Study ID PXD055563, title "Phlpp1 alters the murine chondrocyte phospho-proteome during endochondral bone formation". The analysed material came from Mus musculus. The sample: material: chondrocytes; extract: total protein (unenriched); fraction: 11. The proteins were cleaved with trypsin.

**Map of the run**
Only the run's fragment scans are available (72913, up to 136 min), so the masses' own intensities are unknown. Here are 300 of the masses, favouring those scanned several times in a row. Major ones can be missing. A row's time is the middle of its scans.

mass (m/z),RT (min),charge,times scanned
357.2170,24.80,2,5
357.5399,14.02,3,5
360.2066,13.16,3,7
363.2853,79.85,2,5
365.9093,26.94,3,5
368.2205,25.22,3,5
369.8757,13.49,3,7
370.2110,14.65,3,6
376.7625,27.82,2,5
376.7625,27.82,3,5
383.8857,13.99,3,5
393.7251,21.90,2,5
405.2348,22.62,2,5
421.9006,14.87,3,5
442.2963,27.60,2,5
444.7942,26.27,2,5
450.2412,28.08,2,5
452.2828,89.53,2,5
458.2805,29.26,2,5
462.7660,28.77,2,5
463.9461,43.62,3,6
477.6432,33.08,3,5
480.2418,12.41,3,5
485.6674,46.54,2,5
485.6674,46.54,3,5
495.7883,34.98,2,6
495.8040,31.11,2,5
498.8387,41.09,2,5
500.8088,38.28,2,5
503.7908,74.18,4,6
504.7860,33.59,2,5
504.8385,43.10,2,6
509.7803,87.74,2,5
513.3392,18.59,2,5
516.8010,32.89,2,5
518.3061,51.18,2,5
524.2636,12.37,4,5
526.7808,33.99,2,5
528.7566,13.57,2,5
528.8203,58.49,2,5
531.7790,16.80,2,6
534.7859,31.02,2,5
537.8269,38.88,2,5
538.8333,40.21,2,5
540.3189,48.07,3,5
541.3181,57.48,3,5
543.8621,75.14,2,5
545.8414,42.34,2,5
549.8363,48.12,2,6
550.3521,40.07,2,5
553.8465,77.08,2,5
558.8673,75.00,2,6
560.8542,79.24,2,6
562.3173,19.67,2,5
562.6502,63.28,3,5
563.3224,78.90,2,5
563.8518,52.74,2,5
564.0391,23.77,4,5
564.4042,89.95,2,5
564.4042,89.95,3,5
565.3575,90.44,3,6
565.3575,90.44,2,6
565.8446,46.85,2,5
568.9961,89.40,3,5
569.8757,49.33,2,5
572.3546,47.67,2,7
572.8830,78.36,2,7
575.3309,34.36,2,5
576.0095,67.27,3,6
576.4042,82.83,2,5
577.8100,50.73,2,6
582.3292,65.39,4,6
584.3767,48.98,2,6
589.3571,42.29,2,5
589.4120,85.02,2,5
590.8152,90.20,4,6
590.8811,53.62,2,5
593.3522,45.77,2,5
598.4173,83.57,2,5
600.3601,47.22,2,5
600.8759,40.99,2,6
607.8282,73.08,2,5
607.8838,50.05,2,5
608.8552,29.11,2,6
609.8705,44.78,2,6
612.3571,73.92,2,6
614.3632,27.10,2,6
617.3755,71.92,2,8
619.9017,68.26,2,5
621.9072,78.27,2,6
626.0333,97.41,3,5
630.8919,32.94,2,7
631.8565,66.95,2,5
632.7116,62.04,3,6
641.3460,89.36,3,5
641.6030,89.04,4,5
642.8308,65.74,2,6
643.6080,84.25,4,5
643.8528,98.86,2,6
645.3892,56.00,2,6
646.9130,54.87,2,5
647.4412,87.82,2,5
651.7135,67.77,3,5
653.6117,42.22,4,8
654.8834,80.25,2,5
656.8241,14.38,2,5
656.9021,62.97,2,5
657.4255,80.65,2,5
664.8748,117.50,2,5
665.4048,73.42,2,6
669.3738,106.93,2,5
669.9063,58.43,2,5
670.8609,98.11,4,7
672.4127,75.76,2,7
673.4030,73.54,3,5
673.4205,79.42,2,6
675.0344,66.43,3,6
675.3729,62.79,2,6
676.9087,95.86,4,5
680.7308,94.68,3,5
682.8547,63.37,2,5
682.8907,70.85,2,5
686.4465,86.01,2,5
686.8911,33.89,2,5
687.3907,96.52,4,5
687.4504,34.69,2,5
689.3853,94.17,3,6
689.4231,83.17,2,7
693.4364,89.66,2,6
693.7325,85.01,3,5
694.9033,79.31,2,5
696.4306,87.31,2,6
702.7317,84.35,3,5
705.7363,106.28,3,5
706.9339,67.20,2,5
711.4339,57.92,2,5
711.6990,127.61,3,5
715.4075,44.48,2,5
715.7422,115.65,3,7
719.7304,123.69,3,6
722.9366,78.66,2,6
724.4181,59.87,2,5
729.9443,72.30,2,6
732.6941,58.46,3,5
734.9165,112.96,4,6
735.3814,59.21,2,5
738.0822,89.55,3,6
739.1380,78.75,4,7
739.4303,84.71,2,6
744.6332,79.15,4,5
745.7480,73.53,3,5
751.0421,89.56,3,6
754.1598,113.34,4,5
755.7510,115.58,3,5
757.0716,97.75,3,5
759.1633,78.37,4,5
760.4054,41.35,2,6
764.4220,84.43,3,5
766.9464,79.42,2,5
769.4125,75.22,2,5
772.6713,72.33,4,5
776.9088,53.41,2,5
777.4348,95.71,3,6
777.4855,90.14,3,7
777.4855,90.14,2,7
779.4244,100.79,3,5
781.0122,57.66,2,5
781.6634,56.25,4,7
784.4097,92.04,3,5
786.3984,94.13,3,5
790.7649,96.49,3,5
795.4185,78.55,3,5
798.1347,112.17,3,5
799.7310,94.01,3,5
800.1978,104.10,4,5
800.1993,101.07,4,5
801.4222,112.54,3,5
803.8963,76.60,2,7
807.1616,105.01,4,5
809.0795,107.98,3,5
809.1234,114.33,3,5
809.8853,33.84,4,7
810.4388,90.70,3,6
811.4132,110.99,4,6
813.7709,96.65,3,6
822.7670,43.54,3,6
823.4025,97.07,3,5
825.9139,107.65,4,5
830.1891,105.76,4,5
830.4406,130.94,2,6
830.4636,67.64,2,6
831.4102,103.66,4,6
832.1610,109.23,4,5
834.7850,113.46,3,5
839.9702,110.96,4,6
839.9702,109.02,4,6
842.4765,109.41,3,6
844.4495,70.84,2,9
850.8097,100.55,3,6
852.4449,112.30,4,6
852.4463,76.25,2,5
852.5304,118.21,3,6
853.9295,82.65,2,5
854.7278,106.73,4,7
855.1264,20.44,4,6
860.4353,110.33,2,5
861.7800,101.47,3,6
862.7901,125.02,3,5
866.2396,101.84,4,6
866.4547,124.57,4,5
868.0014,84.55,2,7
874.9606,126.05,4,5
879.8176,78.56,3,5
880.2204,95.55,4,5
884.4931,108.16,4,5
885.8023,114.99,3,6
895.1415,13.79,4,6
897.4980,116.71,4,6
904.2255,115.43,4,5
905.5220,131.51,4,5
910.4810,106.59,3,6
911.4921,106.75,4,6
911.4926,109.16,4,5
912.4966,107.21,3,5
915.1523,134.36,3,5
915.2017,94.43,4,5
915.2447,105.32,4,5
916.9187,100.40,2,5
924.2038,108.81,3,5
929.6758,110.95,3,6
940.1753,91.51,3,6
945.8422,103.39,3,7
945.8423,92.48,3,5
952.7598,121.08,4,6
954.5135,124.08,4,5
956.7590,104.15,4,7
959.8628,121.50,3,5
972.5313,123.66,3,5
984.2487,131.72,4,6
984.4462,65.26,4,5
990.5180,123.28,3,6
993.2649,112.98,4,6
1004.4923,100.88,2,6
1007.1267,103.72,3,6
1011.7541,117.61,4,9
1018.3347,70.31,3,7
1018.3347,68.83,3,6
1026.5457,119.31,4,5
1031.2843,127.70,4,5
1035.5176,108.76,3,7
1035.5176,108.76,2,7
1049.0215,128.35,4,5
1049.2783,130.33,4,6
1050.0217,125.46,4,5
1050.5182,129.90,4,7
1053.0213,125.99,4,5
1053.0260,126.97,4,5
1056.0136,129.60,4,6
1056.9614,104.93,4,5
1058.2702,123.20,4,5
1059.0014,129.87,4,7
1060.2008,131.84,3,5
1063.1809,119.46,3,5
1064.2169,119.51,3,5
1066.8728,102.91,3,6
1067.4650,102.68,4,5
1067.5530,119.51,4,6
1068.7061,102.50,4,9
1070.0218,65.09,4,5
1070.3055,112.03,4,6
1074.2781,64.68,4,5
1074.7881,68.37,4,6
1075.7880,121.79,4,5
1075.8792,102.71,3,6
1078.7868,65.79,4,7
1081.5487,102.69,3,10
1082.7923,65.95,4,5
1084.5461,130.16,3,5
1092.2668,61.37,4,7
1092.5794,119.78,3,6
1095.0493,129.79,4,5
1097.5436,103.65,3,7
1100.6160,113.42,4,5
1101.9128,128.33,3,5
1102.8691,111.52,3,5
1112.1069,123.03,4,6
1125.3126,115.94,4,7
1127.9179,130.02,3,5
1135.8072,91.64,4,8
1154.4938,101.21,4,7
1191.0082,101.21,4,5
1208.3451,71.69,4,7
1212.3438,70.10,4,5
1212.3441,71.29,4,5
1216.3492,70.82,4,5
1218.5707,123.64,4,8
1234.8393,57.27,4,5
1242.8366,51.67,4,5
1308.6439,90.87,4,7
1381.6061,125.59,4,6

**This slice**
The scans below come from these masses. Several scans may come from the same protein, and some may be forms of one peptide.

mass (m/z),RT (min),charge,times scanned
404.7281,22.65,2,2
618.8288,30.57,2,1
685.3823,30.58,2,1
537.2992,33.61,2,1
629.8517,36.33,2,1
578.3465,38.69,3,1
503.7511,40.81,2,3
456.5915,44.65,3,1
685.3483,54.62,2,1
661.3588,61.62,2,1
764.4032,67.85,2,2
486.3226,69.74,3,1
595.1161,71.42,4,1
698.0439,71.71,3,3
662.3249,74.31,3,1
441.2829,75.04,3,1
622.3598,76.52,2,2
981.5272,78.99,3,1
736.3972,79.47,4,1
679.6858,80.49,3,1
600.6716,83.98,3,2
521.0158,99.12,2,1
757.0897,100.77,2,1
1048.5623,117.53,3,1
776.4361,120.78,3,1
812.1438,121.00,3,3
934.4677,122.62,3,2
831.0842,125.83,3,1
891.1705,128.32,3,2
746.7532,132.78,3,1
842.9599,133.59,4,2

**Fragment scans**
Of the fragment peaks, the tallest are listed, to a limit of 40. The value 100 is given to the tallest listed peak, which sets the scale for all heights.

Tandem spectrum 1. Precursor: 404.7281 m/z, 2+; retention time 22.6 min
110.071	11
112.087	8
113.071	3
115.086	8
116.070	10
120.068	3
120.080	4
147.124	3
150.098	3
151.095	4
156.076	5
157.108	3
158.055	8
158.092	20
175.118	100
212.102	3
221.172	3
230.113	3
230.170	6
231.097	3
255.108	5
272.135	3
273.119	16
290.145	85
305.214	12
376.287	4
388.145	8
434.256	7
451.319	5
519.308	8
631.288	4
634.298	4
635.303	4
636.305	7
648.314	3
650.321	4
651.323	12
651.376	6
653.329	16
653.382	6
Peak assignments: -
Best hit: no reliable match

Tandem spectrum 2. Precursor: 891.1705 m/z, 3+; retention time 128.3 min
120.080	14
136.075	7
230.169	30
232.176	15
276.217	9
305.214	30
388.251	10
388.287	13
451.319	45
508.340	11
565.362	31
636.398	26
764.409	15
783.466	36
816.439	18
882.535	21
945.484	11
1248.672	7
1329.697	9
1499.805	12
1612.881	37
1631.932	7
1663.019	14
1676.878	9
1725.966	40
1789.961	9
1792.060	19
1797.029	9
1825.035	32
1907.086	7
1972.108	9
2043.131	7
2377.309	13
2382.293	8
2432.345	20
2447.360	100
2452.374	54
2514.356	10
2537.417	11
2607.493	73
Peak assignments:
120.080,immonium F
305.214,intact tag
451.319,y1+
565.362,y2+
636.398,y3+
783.466,y4+
816.439,b5-CH4SO+
882.535,y5+
945.484,b6-CH4SO+
1329.697,b9-CH4SO+
1499.805,b11-CH4SO+
1612.881,b12-CH4SO+
1663.019,y12+
1676.878,b12+
1725.966,b13-CH4SO+
1789.961,b13+
1792.060,y13+
1825.035,b14-CH4SO+
1907.086,y14+
1972.108,b15-CH4SO+
2043.131,b16-CH4SO+
Best hit: [TMTpro]-M[Oxidation]LAEDELRDAVLLVFANK[TMTpro], very high, 99%
From: ADP-ribosylation factor 1 (Arf1, P84078) (or a close relative)

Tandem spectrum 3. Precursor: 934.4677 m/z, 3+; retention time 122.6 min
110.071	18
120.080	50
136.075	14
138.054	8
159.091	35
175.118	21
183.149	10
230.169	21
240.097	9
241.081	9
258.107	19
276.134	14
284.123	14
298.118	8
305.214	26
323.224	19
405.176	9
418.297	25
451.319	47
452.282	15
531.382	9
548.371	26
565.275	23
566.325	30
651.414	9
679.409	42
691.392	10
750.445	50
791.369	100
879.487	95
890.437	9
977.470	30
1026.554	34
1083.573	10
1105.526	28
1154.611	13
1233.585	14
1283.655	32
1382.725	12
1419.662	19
Peak assignments:
120.080,immonium F
159.091,immonium W
175.118,y1+
240.097,internal-QE-H2O
258.107,internal-QE
276.134,internal-FQ
284.123,internal-PEG
305.214,intact tag
405.176,internal-EFQ
452.282,b1+
565.275,y5+
566.325,b2+
651.414,a3+
679.409,b3+
750.445,b4+
791.369,y7+
879.487,b5+
890.437,y8+
977.470,y9+
1026.554,b6+
1105.526,y10+
1154.611,b7+
1233.585,y11+
1283.655,b8+
1382.725,b9+
1419.662,y12+
Best hit: [TMTpro]-FNLAEFQEVWQQSVPEGMTTR, very high, 99%
From: Sister chromatid cohesion protein DCC1 (DSCC1, Q14AI0)

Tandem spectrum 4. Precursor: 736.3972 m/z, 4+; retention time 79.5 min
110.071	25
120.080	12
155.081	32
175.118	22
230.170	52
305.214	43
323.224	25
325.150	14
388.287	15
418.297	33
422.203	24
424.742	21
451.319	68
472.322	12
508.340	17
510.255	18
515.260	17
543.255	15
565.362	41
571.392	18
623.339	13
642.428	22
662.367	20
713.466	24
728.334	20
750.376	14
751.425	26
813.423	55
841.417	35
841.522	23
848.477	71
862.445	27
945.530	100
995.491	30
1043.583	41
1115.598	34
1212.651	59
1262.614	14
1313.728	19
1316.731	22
Peak assignments:
305.214,intact tag
418.297,b1+
451.319,y1+
662.367,b3+
862.445,b5+
Best hit: [TMTpro]-IDEAEPLNDEELEEK[TMTpro]EK[TMTpro], high, 90%
From: SWI/SNF-related matrix-associated actin-dependent regulator of chromatin subfamily A member 5 (Smarca5, Q91ZW3)

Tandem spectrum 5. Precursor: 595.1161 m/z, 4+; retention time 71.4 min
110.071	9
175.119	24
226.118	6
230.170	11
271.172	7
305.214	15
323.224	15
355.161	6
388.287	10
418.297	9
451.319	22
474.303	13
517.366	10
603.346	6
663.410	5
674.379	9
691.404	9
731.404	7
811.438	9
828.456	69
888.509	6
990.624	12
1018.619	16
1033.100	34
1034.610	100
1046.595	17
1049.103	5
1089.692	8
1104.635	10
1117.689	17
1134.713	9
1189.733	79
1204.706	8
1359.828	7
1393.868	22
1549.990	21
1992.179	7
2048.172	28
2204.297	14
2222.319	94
Peak assignments:
175.119,y1+
305.214,intact tag
355.161,internal-PQE
474.303,y4+
603.346,y5+
663.410,a3+
674.379,b3-NH3+
691.404,b3+
731.404,y6+
828.456,y7+
888.509,b5-NH3+
990.624,a6+
1018.619,b6+
1089.692,a7+
1117.689,b7+
1359.828,y9+
1549.990,b8+
Best hit: [TMTpro]-RTEITIVK[TMTpro]PQESVLR, very high, 99%
From: Septin-9 (Septin9, Q80UG5)

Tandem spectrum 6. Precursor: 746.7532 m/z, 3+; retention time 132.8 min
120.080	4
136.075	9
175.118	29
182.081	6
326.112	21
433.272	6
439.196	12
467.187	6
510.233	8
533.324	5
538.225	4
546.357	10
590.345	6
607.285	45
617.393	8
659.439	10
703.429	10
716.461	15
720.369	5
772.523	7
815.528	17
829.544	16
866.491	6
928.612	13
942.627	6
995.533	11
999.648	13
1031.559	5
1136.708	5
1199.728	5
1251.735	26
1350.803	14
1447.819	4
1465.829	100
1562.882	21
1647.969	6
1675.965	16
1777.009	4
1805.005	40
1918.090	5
Peak assignments:
136.075,immonium Y
175.118,y1+
590.345,b3+
703.429,b4+
866.491,b5+
995.533,b6+
1031.559,y9+
Best hit: [TMTpro]-VADLYELVQYAGNIIPR, high, 90%
From: Vacuolar protein sorting-associated protein 35 (Vps35, Q9EQH3)

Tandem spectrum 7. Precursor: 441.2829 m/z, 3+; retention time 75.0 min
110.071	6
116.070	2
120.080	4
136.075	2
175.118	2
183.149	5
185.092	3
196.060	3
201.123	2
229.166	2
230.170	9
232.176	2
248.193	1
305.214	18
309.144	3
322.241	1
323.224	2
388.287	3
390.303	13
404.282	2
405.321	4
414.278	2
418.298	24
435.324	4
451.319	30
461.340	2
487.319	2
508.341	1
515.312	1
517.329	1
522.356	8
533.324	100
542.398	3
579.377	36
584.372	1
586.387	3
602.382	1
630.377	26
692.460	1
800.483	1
Peak assignments:
305.214,intact tag
390.303,a1+
418.298,b1+
451.319,y1+
515.312,b2-H2O+
522.356,y2+
533.324,b2+
579.377,y3+
602.382,a3+
630.377,b3+
692.460,y4+
800.483,b5+
Best hit: [TMTpro]-LDPIGAK[TMTpro], very high, 99%
From: GrpE protein homolog 1, mitochondrial (Grpel1, Q99LP6)

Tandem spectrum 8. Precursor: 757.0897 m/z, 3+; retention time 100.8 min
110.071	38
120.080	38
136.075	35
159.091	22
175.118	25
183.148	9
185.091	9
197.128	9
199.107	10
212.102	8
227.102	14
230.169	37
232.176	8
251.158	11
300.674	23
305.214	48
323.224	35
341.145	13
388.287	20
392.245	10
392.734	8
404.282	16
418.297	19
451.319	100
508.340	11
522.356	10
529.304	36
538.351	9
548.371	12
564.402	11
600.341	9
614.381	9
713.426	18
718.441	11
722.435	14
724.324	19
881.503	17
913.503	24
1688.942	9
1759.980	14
Peak assignments: -
Best hit: none found

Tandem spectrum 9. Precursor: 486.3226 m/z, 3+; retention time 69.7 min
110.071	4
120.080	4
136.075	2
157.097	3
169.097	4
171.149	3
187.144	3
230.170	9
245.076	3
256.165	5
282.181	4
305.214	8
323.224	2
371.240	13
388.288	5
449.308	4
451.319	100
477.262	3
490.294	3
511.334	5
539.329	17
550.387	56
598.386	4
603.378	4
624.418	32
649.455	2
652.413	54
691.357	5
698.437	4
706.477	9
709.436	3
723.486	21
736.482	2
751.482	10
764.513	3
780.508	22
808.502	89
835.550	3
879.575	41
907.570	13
Peak assignments:
157.097,internal-VG
169.097,internal-PA
187.144,a2+
256.165,internal-VGV
282.181,internal-PAL
305.214,intact tag
371.240,b3+
451.319,y1+
511.334,a5+
539.329,b5+
550.387,y2+
624.418,a6+
649.455,y3+
652.413,b6+
706.477,y4+
723.486,a7+
751.482,b7+
780.508,a8+
808.502,b8+
879.575,a9+
907.570,b9+
Best hit: TLRPALVGVVK[TMTpro], very high, 99%
From: GrpE protein homolog 1, mitochondrial (Grpel1, Q99LP6)

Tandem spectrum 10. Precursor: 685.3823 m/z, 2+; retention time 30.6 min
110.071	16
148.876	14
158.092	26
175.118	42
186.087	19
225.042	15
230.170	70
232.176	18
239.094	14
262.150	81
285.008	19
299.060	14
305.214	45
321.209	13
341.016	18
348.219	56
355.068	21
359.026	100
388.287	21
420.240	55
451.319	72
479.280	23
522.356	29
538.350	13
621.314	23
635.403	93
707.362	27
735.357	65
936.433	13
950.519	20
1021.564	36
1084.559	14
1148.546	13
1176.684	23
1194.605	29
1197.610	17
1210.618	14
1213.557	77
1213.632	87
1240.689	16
Peak assignments:
305.214,intact tag
420.240,b1+
451.319,y1+
479.280,a2+
538.350,y2+
621.314,b3+
635.403,y3+
707.362,a4+
735.357,b4+
950.519,y6+
Best hit: [TMTpro]-DSNNPSK[TMTpro], very high, 99%
From: Disks large-associated protein 5 (Dlgap5, Q8K4R9)

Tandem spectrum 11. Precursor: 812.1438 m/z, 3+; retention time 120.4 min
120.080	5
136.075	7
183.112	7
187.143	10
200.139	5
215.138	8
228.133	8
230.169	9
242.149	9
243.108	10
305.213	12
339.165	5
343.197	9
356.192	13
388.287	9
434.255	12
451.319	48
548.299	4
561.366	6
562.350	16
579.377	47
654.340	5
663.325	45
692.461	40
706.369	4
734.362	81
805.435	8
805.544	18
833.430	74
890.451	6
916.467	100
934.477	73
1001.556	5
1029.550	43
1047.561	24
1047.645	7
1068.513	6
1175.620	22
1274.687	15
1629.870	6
Peak assignments:
187.143,internal-TI-CO
200.139,internal-QV-CO
215.138,internal-TI
228.133,internal-QV
242.149,internal-IQ
243.108,internal-NQ
305.213,intact tag
343.197,internal-TIQ
356.192,internal-LNQ
434.255,b1+
451.319,y1+
548.299,b2+
561.366,y2-H2O+
562.350,y2-NH3+
579.377,y2+
663.325,b3+
692.461,y3+
706.369,a4+
734.362,b4+
805.435,a5+
805.544,y4+
833.430,b5+
916.467,b6-H2O+
934.477,b6+
1029.550,b7-H2O+
1047.561,b7+
1047.645,y6+
1175.620,b8+
1274.687,b9+
1629.870,b12+
Best hit: [TMTpro]-ENDAVTIQVLNQLIQK[TMTpro], very high, 99%
From: Vacuolar protein sorting-associated protein 35 (Vps35, Q9EQH3)

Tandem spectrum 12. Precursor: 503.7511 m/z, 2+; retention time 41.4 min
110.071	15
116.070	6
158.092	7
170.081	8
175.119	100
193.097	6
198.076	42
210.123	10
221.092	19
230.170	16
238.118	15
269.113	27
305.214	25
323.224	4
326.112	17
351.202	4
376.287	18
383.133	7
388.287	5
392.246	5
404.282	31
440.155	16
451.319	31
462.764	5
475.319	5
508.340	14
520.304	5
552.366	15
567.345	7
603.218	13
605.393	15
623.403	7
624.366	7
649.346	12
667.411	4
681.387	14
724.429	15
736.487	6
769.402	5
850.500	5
Peak assignments: -
Best hit: unidentified

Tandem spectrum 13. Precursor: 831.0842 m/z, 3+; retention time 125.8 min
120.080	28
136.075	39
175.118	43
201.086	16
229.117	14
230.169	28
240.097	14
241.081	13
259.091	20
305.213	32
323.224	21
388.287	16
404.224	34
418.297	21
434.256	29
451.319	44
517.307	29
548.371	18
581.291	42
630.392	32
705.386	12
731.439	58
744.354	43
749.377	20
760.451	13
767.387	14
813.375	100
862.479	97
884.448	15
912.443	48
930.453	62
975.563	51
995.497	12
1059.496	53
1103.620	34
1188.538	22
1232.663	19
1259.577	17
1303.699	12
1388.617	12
Peak assignments:
136.075,immonium Y
175.118,y1+
201.086,internal-EA
229.117,internal-VE
241.081,internal-EE-H2O
259.091,internal-EE
305.213,intact tag
404.224,y4+
434.256,b1+
517.307,y5+
581.291,b2+
630.392,y6+
731.439,y7+
744.354,b3+
767.387,b4-CH4SO+
813.375,b4-H2O+
862.479,y8+
912.443,b5-H2O+
930.453,b5+
975.563,y9+
995.497,b6-CH4SO+
1059.496,b6+
1103.620,y10+
1188.538,b7+
1232.663,y11+
1259.577,b8+
1303.699,y12+
1388.617,b9+
Best hit: [TMTpro]-EM[Oxidation]YSVEEAEQLMTLISAAR, very high, 99%
From: Protein O-GlcNAcase (Oga, Q9EQQ9)

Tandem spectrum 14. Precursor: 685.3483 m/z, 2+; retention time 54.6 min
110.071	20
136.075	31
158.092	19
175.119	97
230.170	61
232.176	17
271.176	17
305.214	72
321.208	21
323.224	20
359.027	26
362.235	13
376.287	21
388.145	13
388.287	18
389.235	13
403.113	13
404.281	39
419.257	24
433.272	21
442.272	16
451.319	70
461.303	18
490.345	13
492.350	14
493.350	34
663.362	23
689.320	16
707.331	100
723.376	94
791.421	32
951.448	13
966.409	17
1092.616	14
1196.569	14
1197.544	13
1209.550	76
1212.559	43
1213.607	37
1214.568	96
Peak assignments:
158.092,y1-NH3+
175.119,y1+
271.176,y2-NH3+
305.214,intact tag
376.287,a1+
388.145,internal-GSDQ
404.281,b1+
461.303,b2+
663.362,b4+
707.331,y5+
791.421,b5+
951.448,b6+
966.409,y8+
Best hit: [TMTpro]-VGSDQC[Carbamidomethyl]MLR, very high, 99%
From: Coxsackievirus and adenovirus receptor homolog (Cxadr, P97792)

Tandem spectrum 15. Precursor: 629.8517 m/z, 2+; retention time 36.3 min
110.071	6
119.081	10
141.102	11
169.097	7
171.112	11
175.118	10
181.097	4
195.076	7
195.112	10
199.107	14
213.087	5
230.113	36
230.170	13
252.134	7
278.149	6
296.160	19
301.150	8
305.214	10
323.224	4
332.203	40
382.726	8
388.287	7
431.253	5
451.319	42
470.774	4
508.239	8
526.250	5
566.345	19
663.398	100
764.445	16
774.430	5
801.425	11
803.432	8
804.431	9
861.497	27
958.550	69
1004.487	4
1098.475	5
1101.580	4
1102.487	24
Peak assignments:
141.102,internal-AP-CO
169.097,internal-AP
171.112,internal-PT-CO
181.097,internal-PT-H2O
195.112,internal-PP
199.107,internal-PT
213.087,b2-NH3+
230.113,b2+
278.149,internal-PPT-H2O
296.160,internal-PPT
301.150,b3+
305.214,intact tag
382.726,y4++
431.253,y5++
451.319,y1+
470.774,y6-H2O++
508.239,internal-PPTPD
566.345,y2+
663.398,y3+
764.445,y4+
861.497,y5+
958.550,y6+
Best hit: TQAPPTPDK[TMTpro], very high, 99%
From: Solute carrier family 12 member 7 (Slc12a7, Q9WVL3)

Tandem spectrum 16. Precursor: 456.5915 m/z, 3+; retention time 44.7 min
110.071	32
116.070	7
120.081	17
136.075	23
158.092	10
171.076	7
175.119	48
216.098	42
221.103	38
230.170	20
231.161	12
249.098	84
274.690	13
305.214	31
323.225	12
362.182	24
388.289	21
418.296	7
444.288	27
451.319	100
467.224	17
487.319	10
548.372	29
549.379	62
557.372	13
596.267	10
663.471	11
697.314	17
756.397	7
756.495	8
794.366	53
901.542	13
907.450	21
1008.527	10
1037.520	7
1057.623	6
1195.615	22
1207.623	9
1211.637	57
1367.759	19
Peak assignments:
136.075,immonium Y
158.092,y1-NH3+
175.119,y1+
231.161,b1++
305.214,intact tag
467.224,y3+
557.372,b2-NH3+
596.267,y4+
697.314,y5+
794.366,y6+
901.542,b5+
907.450,y7+
1367.759,precursor+
Best hit: [TMTpro]-RLPTEYER, very high, 99%
From: MAP/microtubule affinity-regulating kinase 3 (Mark3, Q03141)

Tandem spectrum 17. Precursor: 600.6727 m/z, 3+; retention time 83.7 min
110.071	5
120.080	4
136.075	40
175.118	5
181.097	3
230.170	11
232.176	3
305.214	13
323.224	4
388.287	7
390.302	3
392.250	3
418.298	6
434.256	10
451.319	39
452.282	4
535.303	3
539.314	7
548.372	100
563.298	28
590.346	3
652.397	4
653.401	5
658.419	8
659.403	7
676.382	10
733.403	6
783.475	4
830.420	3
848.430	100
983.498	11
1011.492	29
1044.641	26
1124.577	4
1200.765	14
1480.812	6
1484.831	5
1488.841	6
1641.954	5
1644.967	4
Peak assignments:
136.075,immonium Y
305.214,intact tag
434.256,b1+
451.319,y1+
535.303,a2+
548.372,y2+
563.298,b2+
658.419,y3-H2O+
659.403,y3-NH3+
676.382,b3+
733.403,b4+
830.420,b5-H2O+
848.430,b5+
983.498,a6+
1011.492,b6+
1124.577,b7+
Best hit: [TMTpro]-EELGDYLQPK[TMTpro], very high, 99%
From: Large ribosomal subunit protein mL46 (Mrpl46, Q9EQI8)

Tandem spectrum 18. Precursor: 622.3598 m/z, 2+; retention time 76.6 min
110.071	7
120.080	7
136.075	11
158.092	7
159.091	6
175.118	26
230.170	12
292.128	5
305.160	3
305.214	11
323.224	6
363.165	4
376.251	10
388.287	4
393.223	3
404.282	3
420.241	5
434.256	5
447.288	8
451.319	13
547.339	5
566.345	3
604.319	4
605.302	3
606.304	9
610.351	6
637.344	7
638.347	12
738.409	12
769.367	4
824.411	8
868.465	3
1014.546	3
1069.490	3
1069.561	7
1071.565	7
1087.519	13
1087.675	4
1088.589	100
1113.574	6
Peak assignments:
120.080,immonium F
136.075,immonium Y
158.092,y1-NH3+
175.118,y1+
305.160,y2-NH3+
305.214,intact tag
363.165,internal-AYQ
376.251,b1+
393.223,y3+
447.288,b2+
610.351,b3+
738.409,b4+
868.465,y7+
Best hit: [TMTpro]-AAYQLAFR, very high, 99%
From: Vacuolar protein sorting-associated protein 35 (Vps35, Q9EQH3)

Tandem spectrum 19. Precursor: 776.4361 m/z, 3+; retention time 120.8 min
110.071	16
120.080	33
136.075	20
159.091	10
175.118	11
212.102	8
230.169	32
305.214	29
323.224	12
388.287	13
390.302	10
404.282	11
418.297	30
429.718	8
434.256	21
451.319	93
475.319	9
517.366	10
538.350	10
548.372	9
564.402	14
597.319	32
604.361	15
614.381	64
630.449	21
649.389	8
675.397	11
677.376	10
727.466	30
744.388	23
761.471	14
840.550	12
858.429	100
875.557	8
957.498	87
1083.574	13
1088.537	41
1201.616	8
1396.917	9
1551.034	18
Peak assignments:
120.080,immonium F
136.075,immonium Y
305.214,intact tag
434.256,b1+
451.319,y1+
597.319,b2+
614.381,y2+
727.466,y3+
744.388,b3+
840.550,y4+
858.429,b4+
957.498,b5+
1088.537,b6+
1201.616,b7+
Best hit: [TMTpro]-EYFNVMLGTQLLYK[TMTpro], very high, 99%
From: Mortality factor 4-like protein 1 (Morf4l1, P60762) (or a close relative)

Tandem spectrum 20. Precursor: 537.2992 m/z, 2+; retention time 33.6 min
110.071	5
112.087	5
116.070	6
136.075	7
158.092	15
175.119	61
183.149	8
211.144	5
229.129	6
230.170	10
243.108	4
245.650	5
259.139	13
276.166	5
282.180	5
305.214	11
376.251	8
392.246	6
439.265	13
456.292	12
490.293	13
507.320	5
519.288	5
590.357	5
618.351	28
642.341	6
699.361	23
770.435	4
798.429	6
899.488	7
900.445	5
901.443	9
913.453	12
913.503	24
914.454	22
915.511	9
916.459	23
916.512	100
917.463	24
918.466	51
Peak assignments:
112.087,immonium R-NH3
136.075,immonium Y
158.092,y1-NH3+
175.119,y1+
259.139,y2-NH3+
276.166,y2+
305.214,intact tag
392.246,b1+
519.288,y5+
642.341,b3+
699.361,b4+
770.435,a5+
798.429,b5+
Best hit: [TMTpro]-SYSGVTR, very high, 99%
From: Septin-9 (Septin9, Q80UG5)

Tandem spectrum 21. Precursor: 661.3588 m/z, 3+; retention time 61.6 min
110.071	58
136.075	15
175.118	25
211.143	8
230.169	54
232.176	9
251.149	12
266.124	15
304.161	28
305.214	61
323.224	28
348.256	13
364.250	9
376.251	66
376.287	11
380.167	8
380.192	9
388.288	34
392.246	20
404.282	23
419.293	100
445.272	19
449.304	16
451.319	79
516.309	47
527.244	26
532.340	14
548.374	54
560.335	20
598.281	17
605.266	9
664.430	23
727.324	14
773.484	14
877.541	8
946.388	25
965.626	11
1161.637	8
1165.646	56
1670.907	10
Peak assignments:
110.071,immonium H
305.214,intact tag
348.256,a1+
376.251,b1+
380.167,internal-HQN
380.192,internal-ELH
451.319,y1+
527.244,b2+
598.281,b3+
664.430,y3+
727.324,b4+
877.541,y5+
Best hit: [TMTpro]-AC[Trioxidation]AELHQNVNVK[TMTpro], high, 90%
From: Vacuolar protein sorting-associated protein 35 (Vps35, Q9EQH3)

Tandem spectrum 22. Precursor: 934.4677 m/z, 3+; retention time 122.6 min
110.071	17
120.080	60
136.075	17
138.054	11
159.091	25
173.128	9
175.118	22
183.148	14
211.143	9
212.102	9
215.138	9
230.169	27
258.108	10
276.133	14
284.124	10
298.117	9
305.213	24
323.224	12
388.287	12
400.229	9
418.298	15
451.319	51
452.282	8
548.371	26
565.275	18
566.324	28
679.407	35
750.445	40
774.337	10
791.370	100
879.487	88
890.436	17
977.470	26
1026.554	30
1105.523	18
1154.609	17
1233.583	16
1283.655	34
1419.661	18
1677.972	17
The same precursor as scan 3 and at about the same time. Recurring here: scan 3's y1+, y5+, y7+, y8+, y9+, y10+, y11+ and y12+.
Peak assignments:
120.080,immonium F
159.091,immonium W
175.118,y1+
258.108,internal-QE
276.133,internal-FQ
284.124,internal-PEG
305.213,intact tag
452.282,b1+
565.275,y5+
566.324,b2+
679.407,b3+
750.445,b4+
774.337,y7-NH3+
791.370,y7+
879.487,b5+
890.436,y8+
977.470,y9+
1026.554,b6+
1105.523,y10+
1154.609,b7+
1233.583,y11+
1283.655,b8+
1419.661,y12+
Best hit: [TMTpro]-FNLAEFQEVWQQSVPEGMTTR, very high, 99%
From: Sister chromatid cohesion protein DCC1 (DSCC1, Q14AI0)

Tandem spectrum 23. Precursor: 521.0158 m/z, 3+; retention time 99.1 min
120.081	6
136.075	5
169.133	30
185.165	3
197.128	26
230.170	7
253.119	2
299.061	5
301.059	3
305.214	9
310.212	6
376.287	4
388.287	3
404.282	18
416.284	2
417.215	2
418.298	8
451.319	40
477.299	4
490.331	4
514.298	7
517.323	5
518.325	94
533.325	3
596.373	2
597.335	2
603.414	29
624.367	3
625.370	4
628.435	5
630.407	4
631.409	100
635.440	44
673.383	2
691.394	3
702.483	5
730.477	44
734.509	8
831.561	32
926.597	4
Peak assignments:
169.133,internal-VP-CO
197.128,internal-VP
305.214,intact tag
310.212,internal-IVP
376.287,a1+
404.282,b1+
416.284,y5++
451.319,y1+
490.331,a2+
518.325,b2+
603.414,a3+
631.409,b3+
635.440,y3+
702.483,a4+
730.477,b4+
734.509,y4+
831.561,y5+
926.597,b6+
Best hit: [TMTpro]-VNIVPVIAK[TMTpro], very high, 99%
From: Septin-9 (Septin9, Q80UG5) (or a close relative)

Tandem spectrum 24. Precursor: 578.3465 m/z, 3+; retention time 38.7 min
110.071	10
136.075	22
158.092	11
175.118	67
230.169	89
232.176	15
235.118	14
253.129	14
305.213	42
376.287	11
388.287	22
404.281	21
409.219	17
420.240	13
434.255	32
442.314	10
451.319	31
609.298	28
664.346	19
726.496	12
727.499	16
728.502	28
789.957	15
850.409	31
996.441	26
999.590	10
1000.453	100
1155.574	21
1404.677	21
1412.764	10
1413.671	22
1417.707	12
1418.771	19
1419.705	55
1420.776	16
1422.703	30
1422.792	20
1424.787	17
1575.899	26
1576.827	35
Peak assignments:
305.213,intact tag
434.255,b1+
442.314,y2++
451.319,y1+
664.346,b3+
850.409,b5+
Best hit: [TMTpro]-ETEADK[TMTpro]K[TMTpro], high, 90%
From: Large ribosomal subunit protein mL46 (Mrpl46, Q9EQI8)

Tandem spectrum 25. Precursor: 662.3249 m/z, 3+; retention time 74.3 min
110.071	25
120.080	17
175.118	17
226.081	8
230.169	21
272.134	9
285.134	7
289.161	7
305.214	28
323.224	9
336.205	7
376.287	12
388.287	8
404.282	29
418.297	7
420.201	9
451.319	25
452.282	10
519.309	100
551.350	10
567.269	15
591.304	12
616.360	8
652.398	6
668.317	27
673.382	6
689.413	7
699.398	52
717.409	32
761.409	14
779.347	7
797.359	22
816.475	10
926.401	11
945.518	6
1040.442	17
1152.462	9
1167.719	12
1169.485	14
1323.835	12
Peak assignments:
120.080,immonium F
175.118,y1+
272.134,y2-NH3+
289.161,y2+
305.214,intact tag
376.287,a1+
404.282,b1+
420.201,y3+
519.309,b2+
567.269,y4+
616.360,b3+
668.317,y5+
689.413,a4+
699.398,b4-H2O+
717.409,b4+
779.347,y6-H2O+
797.359,y6+
816.475,b5+
926.401,y7+
945.518,b6+
1040.442,y8+
1152.462,y9-NH3+
1169.485,y9+
Best hit: [TMTpro]-VDPTVENEETFMNR, very high, 99%
From: Mortality factor 4-like protein 1 (Morf4l1, P60762)

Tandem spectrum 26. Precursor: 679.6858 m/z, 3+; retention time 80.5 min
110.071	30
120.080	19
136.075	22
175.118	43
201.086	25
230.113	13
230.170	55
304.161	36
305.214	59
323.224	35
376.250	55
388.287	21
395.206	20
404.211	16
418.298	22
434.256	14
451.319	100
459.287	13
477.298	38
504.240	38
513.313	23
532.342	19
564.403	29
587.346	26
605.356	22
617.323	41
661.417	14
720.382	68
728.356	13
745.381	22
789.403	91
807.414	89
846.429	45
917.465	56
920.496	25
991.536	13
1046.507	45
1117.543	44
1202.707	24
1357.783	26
Peak assignments:
175.118,y1+
201.086,internal-AE
230.113,internal-TQ
304.161,y2+
305.214,intact tag
376.250,b1+
459.287,b2-H2O+
477.298,b2+
504.240,y4+
587.346,b3-H2O+
605.356,b3+
617.323,y5+
720.382,b4+
728.356,y6-NH3+
745.381,y6+
789.403,b5-H2O+
807.414,b5+
846.429,y7+
917.465,y8+
920.496,b6+
991.536,b7+
1046.507,y9+
1117.543,y10+
Best hit: [TMTpro]-ATQDSLAEATQLAEER, very high, 99%
From: ATP-binding cassette sub-family B member 10, mitochondrial (Abcb10, Q9JI39)

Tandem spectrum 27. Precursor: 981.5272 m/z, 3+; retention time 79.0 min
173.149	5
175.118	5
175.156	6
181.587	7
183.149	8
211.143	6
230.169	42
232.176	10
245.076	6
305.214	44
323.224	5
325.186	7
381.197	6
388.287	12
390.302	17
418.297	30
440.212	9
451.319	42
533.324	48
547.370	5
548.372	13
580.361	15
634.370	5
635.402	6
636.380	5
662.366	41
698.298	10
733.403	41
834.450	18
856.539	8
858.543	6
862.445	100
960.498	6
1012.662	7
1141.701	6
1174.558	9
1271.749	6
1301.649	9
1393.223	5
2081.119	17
The same neutral mass as scan 4, in a different charge state and at about the same time. Shared peaks include scan 4's b1+, b3+, b5+ and y1+.
Peak assignments:
183.149,internal-PL-CO
211.143,internal-PL
245.076,internal-DE
305.214,intact tag
325.186,internal-PLN
390.302,a1+
418.297,b1+
440.212,internal-PLND
451.319,y1+
533.324,b2+
580.361,y2+
634.370,a3+
662.366,b3+
698.298,internal-PLNDEE
733.403,b4+
834.450,a5+
862.445,b5+
1012.662,y3+
1141.701,y4+
1301.649,b9+
2081.119,y12+
Best hit: [TMTpro]-IDEAEPLNDEELEEK[TMTpro]EK[TMTpro], very high, 99%
From: SWI/SNF-related matrix-associated actin-dependent regulator of chromatin subfamily A member 5 (Smarca5, Q91ZW3)

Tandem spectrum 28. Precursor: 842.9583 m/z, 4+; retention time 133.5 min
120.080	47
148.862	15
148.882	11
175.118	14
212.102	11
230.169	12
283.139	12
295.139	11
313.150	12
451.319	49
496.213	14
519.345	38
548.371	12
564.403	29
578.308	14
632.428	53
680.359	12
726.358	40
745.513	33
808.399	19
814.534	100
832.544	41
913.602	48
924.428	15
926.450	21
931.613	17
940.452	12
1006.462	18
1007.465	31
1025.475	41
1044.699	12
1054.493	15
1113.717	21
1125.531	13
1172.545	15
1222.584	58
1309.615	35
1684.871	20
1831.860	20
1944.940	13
Peak assignments:
120.080,immonium F
175.118,y1+
212.102,internal-PN
283.139,internal-PAN
295.139,internal-PNT-H2O
313.150,internal-PNT
519.345,b2+
632.428,b3+
726.358,y6+
745.513,b4+
814.534,b5-H2O+
832.544,b5+
913.602,b6-H2O+
931.613,b6+
940.452,y8+
1006.462,y18++
1044.699,b7+
1054.493,y9+
1113.717,b8-H2O+
1125.531,y10+
1222.584,y11+
1309.615,y12+
Best hit: [TMTpro]-TILLSVISLLNEPNTFSPANVDASVM[Oxidation]FR, high, 85%

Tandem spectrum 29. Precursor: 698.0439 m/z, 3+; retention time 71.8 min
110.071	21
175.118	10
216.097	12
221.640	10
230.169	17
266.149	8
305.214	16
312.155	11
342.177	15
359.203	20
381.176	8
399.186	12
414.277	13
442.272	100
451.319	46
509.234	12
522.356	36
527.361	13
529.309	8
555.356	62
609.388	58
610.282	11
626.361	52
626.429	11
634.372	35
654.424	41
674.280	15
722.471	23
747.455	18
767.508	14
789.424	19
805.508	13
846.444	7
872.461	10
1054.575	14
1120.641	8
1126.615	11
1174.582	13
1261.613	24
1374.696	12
Peak assignments:
110.071,immonium H
175.118,y1+
221.640,b1++
305.214,intact tag
342.177,y3-NH3+
359.203,y3+
414.277,a1+
442.272,b1+
527.361,a2+
529.309,y5+
555.356,b2+
626.361,y6+
626.429,a3+
654.424,b3+
767.508,b4+
789.424,y7+
872.461,y8-CH4SO+
1174.582,y12-CH4SO+
1261.613,y13-CH4SO+
1374.696,y14-CH4SO+
Best hit: [TMTpro]-HIVLSGGSTM[Oxidation]YPGLPSR, very high, 99%
From: Actin-related protein 2 (Actr2, P61161)

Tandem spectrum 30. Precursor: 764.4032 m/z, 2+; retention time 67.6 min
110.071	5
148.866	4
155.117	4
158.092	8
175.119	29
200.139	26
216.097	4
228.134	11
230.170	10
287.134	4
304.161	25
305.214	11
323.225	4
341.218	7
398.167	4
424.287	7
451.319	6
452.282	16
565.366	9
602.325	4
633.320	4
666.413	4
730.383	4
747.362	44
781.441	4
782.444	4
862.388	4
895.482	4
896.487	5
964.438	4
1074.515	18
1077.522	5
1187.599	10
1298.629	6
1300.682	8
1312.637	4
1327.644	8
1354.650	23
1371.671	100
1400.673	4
Peak assignments:
158.092,y1-NH3+
175.119,y1+
287.134,y2-NH3+
304.161,y2+
305.214,intact tag
424.287,a1+
452.282,b1+
565.366,b2+
633.320,y5+
666.413,b3+
747.362,y6+
781.441,b4+
782.444,b4+ iso1
862.388,y7+
895.482,b5+
Best hit: [TMTpro]-FITDNTVEER, very high, 99%
From: SWI/SNF-related matrix-associated actin-dependent regulator of chromatin subfamily A member 5 (Smarca5, Q91ZW3)

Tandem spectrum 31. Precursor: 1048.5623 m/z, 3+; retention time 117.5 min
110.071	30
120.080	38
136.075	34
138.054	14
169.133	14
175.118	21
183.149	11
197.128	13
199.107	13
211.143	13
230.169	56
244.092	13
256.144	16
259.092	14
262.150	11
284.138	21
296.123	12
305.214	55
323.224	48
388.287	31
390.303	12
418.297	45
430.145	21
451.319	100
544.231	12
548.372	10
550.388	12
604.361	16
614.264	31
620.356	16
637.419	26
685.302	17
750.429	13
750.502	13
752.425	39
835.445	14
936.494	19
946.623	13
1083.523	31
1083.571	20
Peak assignments:
305.214,intact tag
390.303,a1+
418.297,b1+
451.319,y1+
550.388,y2+
620.356,b3+
637.419,y3+
750.502,y4+
835.445,b5+
936.494,b6+
946.623,y6+
1083.523,b7+
Best hit: [TMTpro]-LSDSQTM[Oxidation]PTPWLAEMTSPVISVK[TMTpro] with an M+1 precursor, high, 85%
From: Coxsackievirus and adenovirus receptor homolog (Cxadr, P97792)

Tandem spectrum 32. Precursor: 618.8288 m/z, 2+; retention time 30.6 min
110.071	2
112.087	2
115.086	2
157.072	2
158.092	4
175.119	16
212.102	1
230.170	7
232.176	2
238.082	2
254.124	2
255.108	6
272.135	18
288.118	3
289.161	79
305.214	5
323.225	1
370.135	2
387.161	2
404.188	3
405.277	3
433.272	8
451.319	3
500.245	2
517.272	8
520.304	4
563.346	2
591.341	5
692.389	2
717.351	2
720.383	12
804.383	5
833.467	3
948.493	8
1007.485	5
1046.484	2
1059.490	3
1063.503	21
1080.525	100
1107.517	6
Peak assignments:
112.087,immonium R-NH3
158.092,y1-NH3+
175.119,y1+
272.135,y2-NH3+
288.118,internal-SAE
289.161,y2+
305.214,intact tag
387.161,y3-NH3+
404.188,y3+
405.277,a1+
433.272,b1+
500.245,y4-NH3+
517.272,y4+
520.304,b2+
563.346,a3+
591.341,b3+
692.389,a4+
717.351,y6+
720.383,b4+
804.383,y7+
833.467,b5+
948.493,b6+
Best hit: [TMTpro]-QSAELDNR, very high, 99%
From: Isoform 2 of Protein RUFY3 (Rufy3, Q9D394-2) (or a close relative)

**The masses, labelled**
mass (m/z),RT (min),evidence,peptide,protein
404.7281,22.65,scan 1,unassigned,-
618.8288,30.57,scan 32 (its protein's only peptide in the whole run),[TMTpro]-QSAELDNR,Rufy3 (or a close relative) (rests on one peptide)
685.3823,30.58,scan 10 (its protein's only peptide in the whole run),[TMTpro]-DSNNPSK[TMTpro],Dlgap5 (rests on one peptide)
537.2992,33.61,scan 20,[TMTpro]-SYSGVTR,Septin9
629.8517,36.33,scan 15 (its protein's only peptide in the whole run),TQAPPTPDK[TMTpro],Slc12a7 (rests on one peptide)
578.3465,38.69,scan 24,[TMTpro]-ETEADK[TMTpro]K[TMTpro],Mrpl46
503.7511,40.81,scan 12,unassigned,-
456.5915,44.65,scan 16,[TMTpro]-RLPTEYER,Mark3
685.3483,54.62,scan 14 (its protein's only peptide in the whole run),[TMTpro]-VGSDQC[Carbamidomethyl]MLR,Cxadr (rests on one peptide)
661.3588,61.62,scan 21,[TMTpro]-AC[Trioxidation]AELHQNVNVK[TMTpro],Vps35
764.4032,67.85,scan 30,[TMTpro]-FITDNTVEER,Smarca5
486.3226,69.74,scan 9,TLRPALVGVVK[TMTpro],Grpel1
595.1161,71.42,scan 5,[TMTpro]-RTEITIVK[TMTpro]PQESVLR,Septin9
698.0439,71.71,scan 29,[TMTpro]-HIVLSGGSTM[Oxidation]YPGLPSR,Actr2
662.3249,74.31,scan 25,[TMTpro]-VDPTVENEETFMNR,Morf4l1
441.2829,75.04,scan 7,[TMTpro]-LDPIGAK[TMTpro],Grpel1
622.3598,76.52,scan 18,[TMTpro]-AAYQLAFR,Vps35
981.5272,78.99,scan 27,[TMTpro]-IDEAEPLNDEELEEK[TMTpro]EK[TMTpro],Smarca5
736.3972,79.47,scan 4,[TMTpro]-IDEAEPLNDEELEEK[TMTpro]EK[TMTpro],Smarca5
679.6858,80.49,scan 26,[TMTpro]-ATQDSLAEATQLAEER,Abcb10
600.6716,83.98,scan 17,[TMTpro]-EELGDYLQPK[TMTpro],Mrpl46
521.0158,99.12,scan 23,[TMTpro]-VNIVPVIAK[TMTpro],Septin9 (or a close relative)
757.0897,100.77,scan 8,unassigned,-
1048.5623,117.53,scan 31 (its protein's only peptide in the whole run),[TMTpro]-LSDSQTM[Oxidation]PTPWLAEMTSPVISVK[TMTpro] with an M+1 precursor,Cxadr (rests on one peptide)
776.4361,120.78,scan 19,[TMTpro]-EYFNVMLGTQLLYK[TMTpro],Morf4l1 (or a close relative)
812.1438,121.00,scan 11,[TMTpro]-ENDAVTIQVLNQLIQK[TMTpro],Vps35
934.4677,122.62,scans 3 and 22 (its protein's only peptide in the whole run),[TMTpro]-FNLAEFQEVWQQSVPEGMTTR,DSCC1 (rests on one peptide)
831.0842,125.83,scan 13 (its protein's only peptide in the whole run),[TMTpro]-EM[Oxidation]YSVEEAEQLMTLISAAR,Oga (rests on one peptide)
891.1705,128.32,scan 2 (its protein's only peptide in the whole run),[TMTpro]-M[Oxidation]LAEDELRDAVLLVFANK[TMTpro],Arf1 (or a close relative) (rests on one peptide)
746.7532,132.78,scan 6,[TMTpro]-VADLYELVQYAGNIIPR,Vps35
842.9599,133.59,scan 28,[TMTpro]-TILLSVISLLNEPNTFSPANVDASVM[Oxidation]FR,-

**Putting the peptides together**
- Scans 4, 27 and 30: 2 peptides of SWI/SNF-related matrix-associated actin-dependent regulator of chromatin subfamily A member 5 (Smarca5, Q91ZW3). These scans cover residues 606-615 and 819-835 of its 1051 residues.
- Scans 5, 20 and 23: 3 peptides of Septin-9 (Septin9, Q80UG5). These scans cover residues 4-10, 150-164 and 435-443 of its 583 residues. 1 of the peptides could also come from a close relative.
- Scans 6, 11, 18 and 21: 4 peptides of Vacuolar protein sorting-associated protein 35 (Vps35, Q9EQH3). These scans cover residues 91-107, 285-296, 535-542 and 734-749 of its 796 residues.
- Scans 7 and 9: 2 peptides of GrpE protein homolog 1, mitochondrial (Grpel1, Q99LP6). These scans cover residues 163-169 and 205-215 of its 217 residues.
- Scans 14 and 31: 2 peptides of Coxsackievirus and adenovirus receptor homolog (Cxadr, P97792). These scans cover residues 178-200 and 218-226 of its 365 residues.
- Scans 17 and 24: 2 peptides of Large ribosomal subunit protein mL46 (Mrpl46, Q9EQI8). These scans cover residues 135-141 and 256-265 of its 283 residues.
- Scans 19 and 25: 2 peptides of Mortality factor 4-like protein 1 (Morf4l1, P60762). These scans cover residues 179-192 and 262-275 of its 362 residues. 1 of the peptides could also come from a close relative.